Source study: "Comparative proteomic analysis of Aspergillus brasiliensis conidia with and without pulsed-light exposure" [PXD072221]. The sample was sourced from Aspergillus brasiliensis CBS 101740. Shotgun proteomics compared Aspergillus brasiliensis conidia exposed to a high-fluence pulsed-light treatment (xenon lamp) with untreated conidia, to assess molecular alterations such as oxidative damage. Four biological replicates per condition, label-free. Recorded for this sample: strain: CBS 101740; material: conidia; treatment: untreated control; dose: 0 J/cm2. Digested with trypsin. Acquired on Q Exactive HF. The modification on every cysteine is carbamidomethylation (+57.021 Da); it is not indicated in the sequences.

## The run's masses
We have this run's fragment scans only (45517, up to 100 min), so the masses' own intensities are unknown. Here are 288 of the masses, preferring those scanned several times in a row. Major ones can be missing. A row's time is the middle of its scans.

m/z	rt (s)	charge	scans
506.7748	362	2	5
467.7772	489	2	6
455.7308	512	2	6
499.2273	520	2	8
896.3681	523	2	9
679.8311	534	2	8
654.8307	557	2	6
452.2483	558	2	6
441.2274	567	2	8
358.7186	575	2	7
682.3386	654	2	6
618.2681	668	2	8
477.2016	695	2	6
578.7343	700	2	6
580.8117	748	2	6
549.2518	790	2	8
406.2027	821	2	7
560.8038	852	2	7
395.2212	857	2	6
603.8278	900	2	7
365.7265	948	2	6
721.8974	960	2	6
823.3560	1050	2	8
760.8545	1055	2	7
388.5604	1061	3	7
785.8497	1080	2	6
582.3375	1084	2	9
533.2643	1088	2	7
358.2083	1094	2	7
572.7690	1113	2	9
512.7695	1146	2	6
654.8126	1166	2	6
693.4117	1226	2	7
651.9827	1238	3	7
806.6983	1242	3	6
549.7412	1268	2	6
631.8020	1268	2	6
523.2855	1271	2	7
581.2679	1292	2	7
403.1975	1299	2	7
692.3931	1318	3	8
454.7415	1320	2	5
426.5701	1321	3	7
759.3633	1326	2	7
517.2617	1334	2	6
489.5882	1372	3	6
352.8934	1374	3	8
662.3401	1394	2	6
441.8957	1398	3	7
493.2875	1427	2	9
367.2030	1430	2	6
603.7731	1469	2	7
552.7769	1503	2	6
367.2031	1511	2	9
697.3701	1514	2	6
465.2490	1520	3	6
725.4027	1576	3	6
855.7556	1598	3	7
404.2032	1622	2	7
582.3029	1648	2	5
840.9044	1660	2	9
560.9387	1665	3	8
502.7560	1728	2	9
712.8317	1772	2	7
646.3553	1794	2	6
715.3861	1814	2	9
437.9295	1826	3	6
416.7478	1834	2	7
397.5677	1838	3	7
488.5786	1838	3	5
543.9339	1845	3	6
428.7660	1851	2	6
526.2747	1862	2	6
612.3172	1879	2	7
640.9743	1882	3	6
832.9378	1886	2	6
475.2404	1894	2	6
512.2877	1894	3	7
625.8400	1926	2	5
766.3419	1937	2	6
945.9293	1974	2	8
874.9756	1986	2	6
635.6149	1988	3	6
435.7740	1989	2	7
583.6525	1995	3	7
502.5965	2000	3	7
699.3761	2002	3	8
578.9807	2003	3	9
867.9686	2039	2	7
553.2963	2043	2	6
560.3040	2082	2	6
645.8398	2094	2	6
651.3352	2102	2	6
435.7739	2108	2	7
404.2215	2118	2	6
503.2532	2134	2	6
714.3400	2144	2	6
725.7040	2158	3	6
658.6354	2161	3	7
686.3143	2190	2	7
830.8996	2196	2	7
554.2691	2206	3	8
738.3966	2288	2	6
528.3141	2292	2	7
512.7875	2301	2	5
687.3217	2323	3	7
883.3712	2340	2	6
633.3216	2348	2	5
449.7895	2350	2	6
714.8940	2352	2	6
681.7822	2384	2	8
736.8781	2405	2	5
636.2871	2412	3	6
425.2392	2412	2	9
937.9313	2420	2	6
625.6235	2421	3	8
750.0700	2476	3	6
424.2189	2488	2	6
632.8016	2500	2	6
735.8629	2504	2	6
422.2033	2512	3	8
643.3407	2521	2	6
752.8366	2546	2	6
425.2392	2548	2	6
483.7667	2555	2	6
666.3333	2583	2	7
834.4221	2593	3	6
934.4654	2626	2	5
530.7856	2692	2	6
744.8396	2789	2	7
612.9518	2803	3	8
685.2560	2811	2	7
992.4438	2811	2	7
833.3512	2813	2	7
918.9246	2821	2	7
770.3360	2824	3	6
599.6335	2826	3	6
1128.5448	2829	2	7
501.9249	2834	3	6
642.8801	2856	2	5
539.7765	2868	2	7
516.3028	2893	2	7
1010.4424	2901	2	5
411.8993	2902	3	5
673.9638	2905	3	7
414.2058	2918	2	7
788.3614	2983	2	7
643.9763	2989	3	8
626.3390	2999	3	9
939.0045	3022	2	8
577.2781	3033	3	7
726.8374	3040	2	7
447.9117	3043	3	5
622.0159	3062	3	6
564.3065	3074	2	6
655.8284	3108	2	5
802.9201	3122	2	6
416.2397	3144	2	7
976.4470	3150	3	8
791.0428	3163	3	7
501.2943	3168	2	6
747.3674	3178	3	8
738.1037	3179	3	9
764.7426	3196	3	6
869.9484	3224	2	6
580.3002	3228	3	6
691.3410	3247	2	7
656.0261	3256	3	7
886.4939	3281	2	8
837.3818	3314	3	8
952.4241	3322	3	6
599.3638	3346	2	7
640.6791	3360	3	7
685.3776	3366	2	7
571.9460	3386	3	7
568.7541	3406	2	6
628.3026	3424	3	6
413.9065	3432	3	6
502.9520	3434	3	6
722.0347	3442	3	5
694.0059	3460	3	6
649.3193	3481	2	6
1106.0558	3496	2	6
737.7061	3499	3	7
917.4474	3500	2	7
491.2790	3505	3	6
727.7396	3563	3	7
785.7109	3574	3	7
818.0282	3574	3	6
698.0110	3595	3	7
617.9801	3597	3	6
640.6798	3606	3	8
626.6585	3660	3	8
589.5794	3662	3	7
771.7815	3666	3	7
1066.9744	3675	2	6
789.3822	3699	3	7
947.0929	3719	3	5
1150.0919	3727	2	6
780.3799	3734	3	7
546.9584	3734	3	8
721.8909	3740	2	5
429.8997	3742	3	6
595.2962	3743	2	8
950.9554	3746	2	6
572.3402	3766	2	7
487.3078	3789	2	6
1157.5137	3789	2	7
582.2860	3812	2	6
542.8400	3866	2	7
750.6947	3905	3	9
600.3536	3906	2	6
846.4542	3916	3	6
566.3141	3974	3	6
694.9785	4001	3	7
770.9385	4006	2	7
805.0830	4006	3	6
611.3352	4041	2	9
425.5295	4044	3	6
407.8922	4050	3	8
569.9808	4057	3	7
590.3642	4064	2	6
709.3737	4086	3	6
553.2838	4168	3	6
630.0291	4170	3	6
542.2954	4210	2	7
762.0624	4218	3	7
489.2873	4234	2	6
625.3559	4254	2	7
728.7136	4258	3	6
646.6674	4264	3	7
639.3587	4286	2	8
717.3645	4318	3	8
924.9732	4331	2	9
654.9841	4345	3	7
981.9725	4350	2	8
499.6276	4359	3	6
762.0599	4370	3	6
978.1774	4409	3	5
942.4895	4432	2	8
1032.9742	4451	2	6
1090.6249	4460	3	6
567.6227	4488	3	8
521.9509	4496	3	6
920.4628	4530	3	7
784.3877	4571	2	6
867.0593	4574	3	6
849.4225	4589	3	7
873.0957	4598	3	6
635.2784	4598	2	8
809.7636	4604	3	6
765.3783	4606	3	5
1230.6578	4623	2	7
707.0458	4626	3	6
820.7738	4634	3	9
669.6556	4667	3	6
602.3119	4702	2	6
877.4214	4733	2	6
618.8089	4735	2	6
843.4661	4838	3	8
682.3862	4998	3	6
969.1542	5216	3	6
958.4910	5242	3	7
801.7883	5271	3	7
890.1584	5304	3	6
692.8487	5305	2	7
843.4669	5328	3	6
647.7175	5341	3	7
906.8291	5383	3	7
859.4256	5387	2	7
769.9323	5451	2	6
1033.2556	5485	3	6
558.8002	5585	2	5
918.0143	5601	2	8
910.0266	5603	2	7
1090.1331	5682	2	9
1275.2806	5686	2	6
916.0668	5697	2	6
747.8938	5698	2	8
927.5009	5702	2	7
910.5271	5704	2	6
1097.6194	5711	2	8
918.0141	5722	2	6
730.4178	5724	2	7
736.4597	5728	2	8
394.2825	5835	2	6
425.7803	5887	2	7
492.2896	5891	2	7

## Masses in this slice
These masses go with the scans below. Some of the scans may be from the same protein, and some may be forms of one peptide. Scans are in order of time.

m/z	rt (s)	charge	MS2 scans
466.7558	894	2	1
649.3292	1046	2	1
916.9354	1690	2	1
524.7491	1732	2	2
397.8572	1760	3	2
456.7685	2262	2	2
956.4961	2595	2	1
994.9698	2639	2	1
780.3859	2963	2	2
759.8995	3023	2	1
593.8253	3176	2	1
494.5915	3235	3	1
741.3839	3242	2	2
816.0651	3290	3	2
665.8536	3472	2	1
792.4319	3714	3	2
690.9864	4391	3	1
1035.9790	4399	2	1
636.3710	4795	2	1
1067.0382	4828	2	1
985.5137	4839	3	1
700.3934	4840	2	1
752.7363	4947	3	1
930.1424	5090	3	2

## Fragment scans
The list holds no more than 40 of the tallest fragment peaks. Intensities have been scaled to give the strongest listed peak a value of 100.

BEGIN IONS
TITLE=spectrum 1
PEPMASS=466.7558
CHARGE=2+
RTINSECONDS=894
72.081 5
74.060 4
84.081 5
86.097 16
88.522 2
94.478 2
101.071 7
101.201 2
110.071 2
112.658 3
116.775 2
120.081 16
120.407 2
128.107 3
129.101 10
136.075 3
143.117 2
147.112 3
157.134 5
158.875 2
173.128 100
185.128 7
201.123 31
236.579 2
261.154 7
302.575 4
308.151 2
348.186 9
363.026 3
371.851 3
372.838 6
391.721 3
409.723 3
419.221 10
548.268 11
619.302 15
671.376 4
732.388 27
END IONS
Peptide candidates:
1. TVLAEASGGK [secure, 99%]
Identified fragments:
ion	m/z
immonium V	72.081
a1	74.060
immonium K-NH3	84.081
immonium L/I	86.097
y1-H2O	129.101
y1	147.112
LA-CO internal	157.134
a2	173.128
LA internal	185.128
b2	201.123
y3	261.154
y4	348.186
y5	419.221
y6	548.268
y7	619.302
y8	732.388

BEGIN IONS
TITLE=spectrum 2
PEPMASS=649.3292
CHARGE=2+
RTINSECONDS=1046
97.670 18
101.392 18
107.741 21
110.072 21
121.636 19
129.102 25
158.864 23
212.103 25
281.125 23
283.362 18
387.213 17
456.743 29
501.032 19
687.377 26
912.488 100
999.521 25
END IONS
Peptide candidates:
1. NPSSPQAQELAR [probable, 90%]
Identified fragments:
ion	m/z
b2	212.103
b3-H2O	281.125
y8^2+	456.743
y6	687.377
y8	912.488
y9	999.521

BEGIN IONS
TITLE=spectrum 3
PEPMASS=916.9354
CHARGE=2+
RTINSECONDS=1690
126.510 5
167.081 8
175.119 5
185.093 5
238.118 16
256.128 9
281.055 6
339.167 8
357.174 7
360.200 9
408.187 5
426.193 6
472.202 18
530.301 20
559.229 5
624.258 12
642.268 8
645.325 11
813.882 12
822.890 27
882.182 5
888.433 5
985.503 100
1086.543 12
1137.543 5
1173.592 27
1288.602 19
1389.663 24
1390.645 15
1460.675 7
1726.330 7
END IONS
Peptide candidates:
1. STPSATDSTPSGVDAVNAR [secure, 99%]
Identified fragments:
ion	m/z
PS-H2O internal	167.081
y1	175.119
PS internal	185.093
PSA-H2O internal	238.118
PSA internal	256.128
TPSA internal	357.174
y3	360.200
b5-H2O	426.193
PSATD internal	472.202
y5	530.301
PSATDS internal	559.229
b7-H2O	642.268
y6	645.325
y17-H2O^2+	813.882
y17^2+	822.890
y9	888.433
y10	985.503
y11	1086.543
y12	1173.592
y13	1288.602
y14	1389.663
y15	1460.675

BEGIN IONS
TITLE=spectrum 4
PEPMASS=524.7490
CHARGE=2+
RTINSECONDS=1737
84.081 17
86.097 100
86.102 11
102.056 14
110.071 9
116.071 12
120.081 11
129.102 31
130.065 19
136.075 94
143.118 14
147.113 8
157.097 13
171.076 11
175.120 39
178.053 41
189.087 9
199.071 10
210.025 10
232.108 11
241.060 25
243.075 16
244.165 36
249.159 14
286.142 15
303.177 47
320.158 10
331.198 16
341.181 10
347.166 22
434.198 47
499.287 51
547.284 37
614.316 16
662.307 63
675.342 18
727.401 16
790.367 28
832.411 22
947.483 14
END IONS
Peptide candidates:
1. ESGLDLSGDR [secure, 99%]
Identified fragments:
ion	m/z
immonium L/I	86.097
a1	102.056
y1	175.120
a2	189.087
b2-H2O	199.071
y3	347.166
y4	434.198
y5	547.284
y6	662.307
y8	832.411

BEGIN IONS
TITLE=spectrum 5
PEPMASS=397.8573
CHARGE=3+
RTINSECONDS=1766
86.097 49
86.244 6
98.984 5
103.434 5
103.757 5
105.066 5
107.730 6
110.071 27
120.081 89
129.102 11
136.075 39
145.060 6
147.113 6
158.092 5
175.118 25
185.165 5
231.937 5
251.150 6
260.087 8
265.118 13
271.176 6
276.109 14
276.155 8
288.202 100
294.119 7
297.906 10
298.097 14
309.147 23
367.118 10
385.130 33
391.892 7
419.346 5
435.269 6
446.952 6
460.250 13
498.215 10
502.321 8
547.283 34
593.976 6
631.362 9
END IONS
Peptide candidates:
1. SCHLFSGDLR [secure, 99%]
Identified fragments:
ion	m/z
immonium L/I	86.097
immonium H	110.071
immonium F	120.081
SG internal	145.060
y1-NH3	158.092
y1	175.118
HL internal	251.150
SGD internal	260.087
y2-NH3	271.176
y2	288.202
CH internal	298.097
b3-H2O	367.118
b3	385.130
y4	460.250
b4	498.215
y5	547.283

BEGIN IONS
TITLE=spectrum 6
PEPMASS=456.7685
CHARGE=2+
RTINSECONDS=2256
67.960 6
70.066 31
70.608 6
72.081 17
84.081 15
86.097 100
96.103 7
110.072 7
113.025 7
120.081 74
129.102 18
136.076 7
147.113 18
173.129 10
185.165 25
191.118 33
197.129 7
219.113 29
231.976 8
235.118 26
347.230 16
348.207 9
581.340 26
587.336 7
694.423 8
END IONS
Peptide candidates:
1. FALPHLSK [secure, 98%]
Identified fragments:
ion	m/z
immonium P	70.066
immonium K-NH3	84.081
immonium L/I	86.097
immonium H	110.072
immonium F	120.081
y1-H2O	129.102
y1	147.113
a2	191.118
b2	219.113
PH internal	235.118
y3	347.230
y5	581.340
y6	694.423

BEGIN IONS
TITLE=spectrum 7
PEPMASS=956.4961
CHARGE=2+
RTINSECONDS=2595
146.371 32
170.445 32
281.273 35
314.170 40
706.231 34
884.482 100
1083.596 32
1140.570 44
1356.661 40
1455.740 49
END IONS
Peptide candidates:
1. AEIAAVESGAQPQEGNVLK as its M+1 isotope [probable, 90%]
Identified fragments:
ion	m/z
b3	314.170
y8	884.482
y13	1356.661
y14	1455.740

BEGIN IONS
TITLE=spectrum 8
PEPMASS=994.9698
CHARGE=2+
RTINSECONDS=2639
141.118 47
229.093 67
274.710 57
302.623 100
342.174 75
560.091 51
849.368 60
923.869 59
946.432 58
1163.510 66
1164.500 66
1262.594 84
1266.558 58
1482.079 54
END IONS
Peptide candidates:
1. NNLGQEAVQSVTDDNAGTR [probable, 90%]
Identified fragments:
ion	m/z
b2	229.093
b3	342.174
y8	849.368
y12	1262.594

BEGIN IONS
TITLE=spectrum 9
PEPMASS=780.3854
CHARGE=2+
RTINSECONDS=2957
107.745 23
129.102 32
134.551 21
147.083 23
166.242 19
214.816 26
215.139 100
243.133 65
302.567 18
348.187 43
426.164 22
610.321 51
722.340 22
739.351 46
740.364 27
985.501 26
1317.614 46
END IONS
Peptide candidates:
1. LESSGTFVEYVGSGK [probable, 90%]
Identified fragments:
ion	m/z
y1-H2O	129.102
a2	215.139
b2	243.133
y4	348.187
y6	610.321
b7	722.340
y7	739.351
y9	985.501
y13	1317.614

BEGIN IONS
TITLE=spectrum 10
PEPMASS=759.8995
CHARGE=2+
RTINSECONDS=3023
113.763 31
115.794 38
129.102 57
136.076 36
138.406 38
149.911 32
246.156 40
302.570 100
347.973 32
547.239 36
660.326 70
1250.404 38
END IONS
Peptide candidates:
1. ILYNNQLLADDAR [probable, 90%]
Identified fragments:
ion	m/z
immonium Y	136.076
y2	246.156
y5	547.239
y6	660.326

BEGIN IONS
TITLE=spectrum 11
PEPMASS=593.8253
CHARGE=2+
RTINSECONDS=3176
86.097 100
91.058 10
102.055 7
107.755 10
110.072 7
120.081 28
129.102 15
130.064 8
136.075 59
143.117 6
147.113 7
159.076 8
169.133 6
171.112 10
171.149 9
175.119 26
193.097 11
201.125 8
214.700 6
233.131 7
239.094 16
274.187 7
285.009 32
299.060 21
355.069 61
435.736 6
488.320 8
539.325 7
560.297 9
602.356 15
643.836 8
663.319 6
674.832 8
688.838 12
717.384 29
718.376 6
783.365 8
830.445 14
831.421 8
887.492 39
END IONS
Peptide candidates:
1. ADLGLDNTLVR [probable, 95%]
Identified fragments:
ion	m/z
immonium L/I	86.097
a2	159.076
y1	175.119
y2	274.187
y8-NH3^2+	435.736
y4	488.320
y5	602.356
y6	717.384
b8-NH3	783.365
y8	887.492

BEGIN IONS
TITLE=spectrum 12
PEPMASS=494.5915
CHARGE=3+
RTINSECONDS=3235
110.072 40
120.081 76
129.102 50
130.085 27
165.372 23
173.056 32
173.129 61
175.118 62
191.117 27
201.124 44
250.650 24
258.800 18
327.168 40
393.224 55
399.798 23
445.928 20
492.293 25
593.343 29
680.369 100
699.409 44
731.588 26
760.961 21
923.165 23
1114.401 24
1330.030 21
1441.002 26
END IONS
Peptide candidates:
1. GDSIINTTSTVAFR [probable, 90%]
Identified fragments:
ion	m/z
immonium F	120.081
b2	173.056
y1	175.118
y3	393.224
y4	492.293
y5	593.343
y6	680.369

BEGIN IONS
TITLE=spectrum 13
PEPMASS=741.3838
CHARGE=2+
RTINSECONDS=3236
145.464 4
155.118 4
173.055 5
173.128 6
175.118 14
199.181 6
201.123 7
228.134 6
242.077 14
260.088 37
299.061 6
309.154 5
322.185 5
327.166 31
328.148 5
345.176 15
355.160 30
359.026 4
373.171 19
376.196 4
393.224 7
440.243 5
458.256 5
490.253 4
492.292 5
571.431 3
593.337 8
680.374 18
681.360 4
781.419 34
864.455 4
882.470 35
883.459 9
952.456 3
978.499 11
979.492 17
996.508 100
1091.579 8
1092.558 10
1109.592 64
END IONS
Same neutral mass as scan 12, in a different charge state and at about the same time. Shared peaks include scan 12's b2, y1, y3, y4, y5 and y6.
Peptide candidates:
1. GDSIINTTSTVAFR [secure, 99%]
Identified fragments:
ion	m/z
b2	173.055
SI-CO internal	173.128
y1	175.118
SI internal	201.123
IN internal	228.134
b3-H2O	242.077
b3	260.088
y2	322.185
a4	345.176
b4-H2O	355.160
b4	373.171
y3-NH3	376.196
y3	393.224
y4	492.292
y5	593.337
y6	680.374
y7	781.419
y8-H2O	864.455
y8	882.470
y9-H2O	978.499
y9	996.508
y10-H2O	1091.579
y10-NH3	1092.558
y10	1109.592

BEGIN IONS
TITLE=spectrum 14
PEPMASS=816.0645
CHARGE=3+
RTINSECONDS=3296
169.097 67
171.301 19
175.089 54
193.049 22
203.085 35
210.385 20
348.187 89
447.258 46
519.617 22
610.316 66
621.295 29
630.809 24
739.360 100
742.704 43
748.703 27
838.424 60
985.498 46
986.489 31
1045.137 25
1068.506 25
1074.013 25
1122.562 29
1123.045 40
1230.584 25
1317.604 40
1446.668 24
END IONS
Relative to scan 9, this peptide measures about 886.42 Da heavier. Recurring here: that scan's y4, y6, y7 and y9.
Peptide candidates:
1. MAPASEATKLESSGTFVEYVGSGK [probable, 90%]
Identified fragments:
ion	m/z
AP internal	169.097
a2	175.089
b2	203.085
y4	348.187
y5	447.258
y6	610.316
y7	739.360
y22^3+	748.703
y8	838.424
y9	985.498
y19-NH3^2+	986.489
y21^2+	1074.013
y22^2+	1122.562
y12	1230.584
y14	1446.668

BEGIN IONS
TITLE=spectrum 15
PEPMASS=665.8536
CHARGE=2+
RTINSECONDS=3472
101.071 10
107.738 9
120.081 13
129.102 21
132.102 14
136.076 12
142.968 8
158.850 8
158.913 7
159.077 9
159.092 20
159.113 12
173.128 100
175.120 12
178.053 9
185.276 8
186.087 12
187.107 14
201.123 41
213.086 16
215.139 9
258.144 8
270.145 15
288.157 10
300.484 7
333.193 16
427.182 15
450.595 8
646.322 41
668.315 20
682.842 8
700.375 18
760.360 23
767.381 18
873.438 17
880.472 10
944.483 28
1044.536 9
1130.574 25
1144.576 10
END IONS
Peptide candidates:
1. TVSVALNPTDWK [secure, 99%]
Identified fragments:
ion	m/z
y1-H2O	129.102
immonium W	159.092
VS-CO internal	159.113
a2	173.128
VS internal	187.107
b2	201.123
SVA internal	258.144
b3-H2O	270.145
b3	288.157
y2	333.193
y5	646.322
y6	760.360
y7	873.438
y8	944.483
y10	1130.574

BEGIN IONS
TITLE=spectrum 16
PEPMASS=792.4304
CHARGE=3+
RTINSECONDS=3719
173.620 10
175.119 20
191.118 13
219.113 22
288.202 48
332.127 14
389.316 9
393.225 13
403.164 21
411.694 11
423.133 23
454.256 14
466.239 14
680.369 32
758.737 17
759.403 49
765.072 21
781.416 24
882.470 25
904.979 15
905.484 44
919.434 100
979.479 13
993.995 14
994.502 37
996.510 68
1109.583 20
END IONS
Compared with scan 13, this peptide measures about 893.52 Da heavier. Shared peaks include that scan's y1, y3, y6, y7, y8, y9 and y10.
Peptide candidates:
1. FALPHLSKGDSIINTTSTVAFR [probable, 90%]
Identified fragments:
ion	m/z
y1	175.119
a2	191.118
b2	219.113
y3	393.225
y6	680.369
y7	781.416
y8	882.470
y17^2+	905.484
y9-NH3	979.479
y9	996.510
y10	1109.583

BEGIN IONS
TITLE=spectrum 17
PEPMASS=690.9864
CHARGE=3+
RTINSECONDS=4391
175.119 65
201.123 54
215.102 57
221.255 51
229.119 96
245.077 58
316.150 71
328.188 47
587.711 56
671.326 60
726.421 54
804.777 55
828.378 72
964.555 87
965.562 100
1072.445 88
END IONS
Peptide candidates:
1. EVVVDEISQDEDYEVFR [probable, 90%]
Identified fragments:
ion	m/z
y1	175.119
a2	201.123
VD internal	215.102
b2	229.119
DE internal	245.077
b3	328.188
b6	671.326
y6	828.378
y8	1072.445

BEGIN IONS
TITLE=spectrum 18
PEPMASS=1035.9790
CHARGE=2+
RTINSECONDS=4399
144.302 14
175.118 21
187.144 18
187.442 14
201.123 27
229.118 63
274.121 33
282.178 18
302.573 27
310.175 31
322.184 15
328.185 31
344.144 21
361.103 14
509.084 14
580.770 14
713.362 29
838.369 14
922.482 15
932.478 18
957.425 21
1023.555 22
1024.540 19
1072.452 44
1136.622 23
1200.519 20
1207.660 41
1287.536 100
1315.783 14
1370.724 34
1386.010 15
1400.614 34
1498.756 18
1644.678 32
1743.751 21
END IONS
Same neutral mass as scan 17, at another charge and at about the same time. Recurring here: that scan's b2, b3, y1 and y8.
Peptide candidates:
1. EVVVDEISQDEDYEVFR [secure, 99%]
Identified fragments:
ion	m/z
y1	175.118
a2	201.123
b2	229.118
b3-H2O	310.175
y2	322.184
b3	328.185
VDE internal	344.144
y5	713.362
y7	957.425
y8	1072.452
y9	1200.519
y10	1287.536
y11	1400.614
y13	1644.678
y14	1743.751

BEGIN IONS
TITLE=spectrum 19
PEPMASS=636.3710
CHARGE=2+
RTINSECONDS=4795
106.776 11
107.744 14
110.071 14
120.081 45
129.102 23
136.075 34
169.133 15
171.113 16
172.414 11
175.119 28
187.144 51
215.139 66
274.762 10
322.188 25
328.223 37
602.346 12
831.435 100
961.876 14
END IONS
Peptide candidates:
1. TLLLPLSPDFR [secure, 99%]
Identified fragments:
ion	m/z
immonium F	120.081
y1	175.119
a2	187.144
b2	215.139
y2	322.188
b3	328.223
y7	831.435

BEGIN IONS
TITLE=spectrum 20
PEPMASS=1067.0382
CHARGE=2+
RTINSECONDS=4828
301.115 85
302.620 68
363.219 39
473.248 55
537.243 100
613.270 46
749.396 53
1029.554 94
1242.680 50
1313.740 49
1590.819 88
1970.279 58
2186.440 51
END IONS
Peptide candidates:
1. DANLQSGDIQDIILVGGM[Oxidation]TR as its M+1 isotope [uncertain, 60%]
Identified fragments:
ion	m/z
b3	301.115
y5-CH4SO	473.248
y5	537.243
y7	749.396
y12-H2O	1313.740
y15	1590.819

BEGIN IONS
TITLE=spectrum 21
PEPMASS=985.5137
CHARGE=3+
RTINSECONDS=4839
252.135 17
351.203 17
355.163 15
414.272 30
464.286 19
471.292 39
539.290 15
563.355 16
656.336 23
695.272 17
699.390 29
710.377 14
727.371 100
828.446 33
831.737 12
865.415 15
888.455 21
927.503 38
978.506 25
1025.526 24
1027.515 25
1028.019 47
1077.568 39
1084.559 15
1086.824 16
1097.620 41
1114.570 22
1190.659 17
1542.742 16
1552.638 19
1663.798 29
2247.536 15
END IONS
Peptide candidates:
1. HIEYLAPPGVLVGCDYAGIVEEVGPAVK as its M+2 isotope [probable, 90%]
Identified fragments:
ion	m/z
PPG internal	252.135
PPGV internal	351.203
y4	414.272
PPGVL internal	464.286
y5	471.292
b10^2+	539.290
PPGVLV internal	563.355
b5	656.336
y7	699.390
b6	727.371
y8	828.446
y9	927.503
b9	978.506
b10	1077.568
y11	1097.620
b11	1190.659
y16	1663.798

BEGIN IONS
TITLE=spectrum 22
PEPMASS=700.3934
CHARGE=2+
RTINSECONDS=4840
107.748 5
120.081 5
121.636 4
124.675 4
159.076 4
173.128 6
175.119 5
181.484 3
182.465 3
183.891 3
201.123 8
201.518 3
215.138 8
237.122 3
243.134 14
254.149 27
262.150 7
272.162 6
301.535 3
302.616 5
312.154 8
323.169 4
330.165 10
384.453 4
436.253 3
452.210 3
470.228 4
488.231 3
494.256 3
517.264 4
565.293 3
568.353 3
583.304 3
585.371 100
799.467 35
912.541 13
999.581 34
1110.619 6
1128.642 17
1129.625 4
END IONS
Peptide candidates:
1. ASLESLVDPLISR [secure, 99%]
Identified fragments:
ion	m/z
b2	159.076
SL-CO internal	173.128
y1	175.119
SL internal	201.123
LE-CO internal	215.138
LE internal	243.134
b3-H2O	254.149
y2	262.150
b3	272.162
VDP internal	312.154
SLE internal	330.165
b5-H2O	470.228
b5	488.231
y5-NH3	568.353
b6-H2O	583.304
y5	585.371
y7	799.467
y8	912.541
y9	999.581
y10-H2O	1110.619
y10	1128.642

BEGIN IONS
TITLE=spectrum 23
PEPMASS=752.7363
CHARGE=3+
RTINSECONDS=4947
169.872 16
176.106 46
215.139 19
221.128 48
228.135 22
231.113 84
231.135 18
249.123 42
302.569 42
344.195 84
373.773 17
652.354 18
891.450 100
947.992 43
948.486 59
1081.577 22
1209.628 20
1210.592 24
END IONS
Peptide candidates:
1. FTLLGSVESLQDKWFSATVK [probable, 90%]
Identified fragments:
ion	m/z
TL internal	215.139
a2	221.128
b2-H2O	231.113
b2	249.123
b3-H2O	344.195
y6	652.354
y16^2+	891.450
y17^2+	947.992
y17^2+ iso1	948.486
y9	1081.577
y10	1209.628

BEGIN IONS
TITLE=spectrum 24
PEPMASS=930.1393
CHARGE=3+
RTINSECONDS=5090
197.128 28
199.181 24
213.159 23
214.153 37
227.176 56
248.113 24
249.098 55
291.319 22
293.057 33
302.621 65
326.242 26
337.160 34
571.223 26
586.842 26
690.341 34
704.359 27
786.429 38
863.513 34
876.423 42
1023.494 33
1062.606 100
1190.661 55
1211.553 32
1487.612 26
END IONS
Peptide candidates:
1. LLVVLEDGSEKDLYSTFWSDLEAR as its M+3 isotope [probable, 90%]
Identified fragments:
ion	m/z
a2	199.181
b2	227.176
b3	326.242
y6-NH3^2+	337.160
y6	690.341
y7	876.423
y8	1023.494
y10	1211.553

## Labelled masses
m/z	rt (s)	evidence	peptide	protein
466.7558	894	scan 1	TVLAEASGGK	Cofilin (A0A1L9UZQ5)
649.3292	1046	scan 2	NPSSPQAQELAR	NmrA-like domain-containing protein (A0A1L9U7E2)
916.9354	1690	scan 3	STPSATDSTPSGVDAVNAR	Uncharacterized protein (A0A1L9V0J0)
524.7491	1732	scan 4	ESGLDLSGDR	Iron-sulfur cluster biogenesis chaperone, mitochondrial (A0A1L9UJH7)
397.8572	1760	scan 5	SCHLFSGDLR	Oxidoreductase (A0A1L9UMG6)
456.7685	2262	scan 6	FALPHLSK	Oxidoreductase (A0A1L9UMG6)
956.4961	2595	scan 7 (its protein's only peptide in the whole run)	AEIAAVESGAQPQEGNVLK as its M+1 isotope	Glycine cleavage system P protein (A0A1L9UYX0) (rests on one peptide)
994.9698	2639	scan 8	NNLGQEAVQSVTDDNAGTR	Uncharacterized protein (A0A1L9V0J0)
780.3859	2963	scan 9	LESSGTFVEYVGSGK	Oxidoreductase (A0A1L9UMG6)
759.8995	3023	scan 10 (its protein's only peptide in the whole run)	ILYNNQLLADDAR	DNA damage-inducible protein 1 (A0A1L9UL12) (rests on one peptide)
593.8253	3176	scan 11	ADLGLDNTLVR	Tetratricopeptide repeat domain protein (A0A1L9UEU3)
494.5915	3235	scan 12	GDSIINTTSTVAFR	Oxidoreductase (A0A1L9UMG6)
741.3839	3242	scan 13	GDSIINTTSTVAFR	Oxidoreductase (A0A1L9UMG6)
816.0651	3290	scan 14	MAPASEATKLESSGTFVEYVGSGK	Oxidoreductase (A0A1L9UMG6)
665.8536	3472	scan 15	TVSVALNPTDWK	Enoyl reductase (ER) domain-containing protein (A0A1L9UES5)
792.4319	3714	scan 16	FALPHLSKGDSIINTTSTVAFR	Oxidoreductase (A0A1L9UMG6)
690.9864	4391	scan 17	EVVVDEISQDEDYEVFR	Cofilin (A0A1L9UZQ5)
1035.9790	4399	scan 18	EVVVDEISQDEDYEVFR	Cofilin (A0A1L9UZQ5)
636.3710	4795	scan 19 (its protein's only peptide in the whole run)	TLLLPLSPDFR	Cwf19-like C-terminal domain-containing protein (A0A1L9V0U4) (rests on one peptide)
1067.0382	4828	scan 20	DANLQSGDIQDIILVGGM[Oxidation]TR as its M+1 isotope (uncertain)	Iron-sulfur cluster biogenesis chaperone, mitochondrial (A0A1L9UJH7), if the peptide is right
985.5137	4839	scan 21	HIEYLAPPGVLVGCDYAGIVEEVGPAVK as its M+2 isotope	Enoyl reductase (ER) domain-containing protein (A0A1L9UES5)
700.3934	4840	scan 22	ASLESLVDPLISR	Iron-sulfur cluster biogenesis chaperone, mitochondrial (A0A1L9UJH7)
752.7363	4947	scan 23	FTLLGSVESLQDKWFSATVK	Dolichyl-diphosphooligosaccharide--protein glycosyltransferase subunit WBP1 (A0A1L9ULH1)
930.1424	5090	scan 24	LLVVLEDGSEKDLYSTFWSDLEAR as its M+3 isotope	Dolichyl-diphosphooligosaccharide--protein glycosyltransferase subunit WBP1 (A0A1L9ULH1)

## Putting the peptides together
- Scans 1, 17 and 18: 2 peptides of Cofilin (ASPBRDRAFT_24854, A0A1L9UZQ5). These scans cover residues 44-60 and 143-152 of its 155 residues.
- Scans 3 and 8: 2 peptides of Uncharacterized protein (ASPBRDRAFT_141046, A0A1L9V0J0). These scans cover residues 302-320 and 363-381 of its 531 residues.
- Scans 4 and 22: 2 peptides of Iron-sulfur cluster biogenesis chaperone, mitochondrial (ASPBRDRAFT_43214, A0A1L9UJH7). These scans cover residues 284-293 and 340-352 of its 666 residues. Scan 20 may belong here too.
- Scans 5, 6, 9, 12, 13, 14 and 16: 6 peptides of Oxidoreductase (ASPBRDRAFT_176417, A0A1L9UMG6). These scans cover residues 29-52, 107-116 and 176-197 of its 297 residues.
- Scans 15 and 21: 2 peptides of Enoyl reductase (ER) domain-containing protein (ASPBRDRAFT_45465, A0A1L9UES5). These scans cover residues 34-73 of its 349 residues.
- Scans 23 and 24: 2 peptides of Dolichyl-diphosphooligosaccharide--protein glycosyltransferase subunit WBP1 (ASPBRDRAFT_54336, A0A1L9ULH1). These scans cover residues 26-49 and 240-259 of its 458 residues.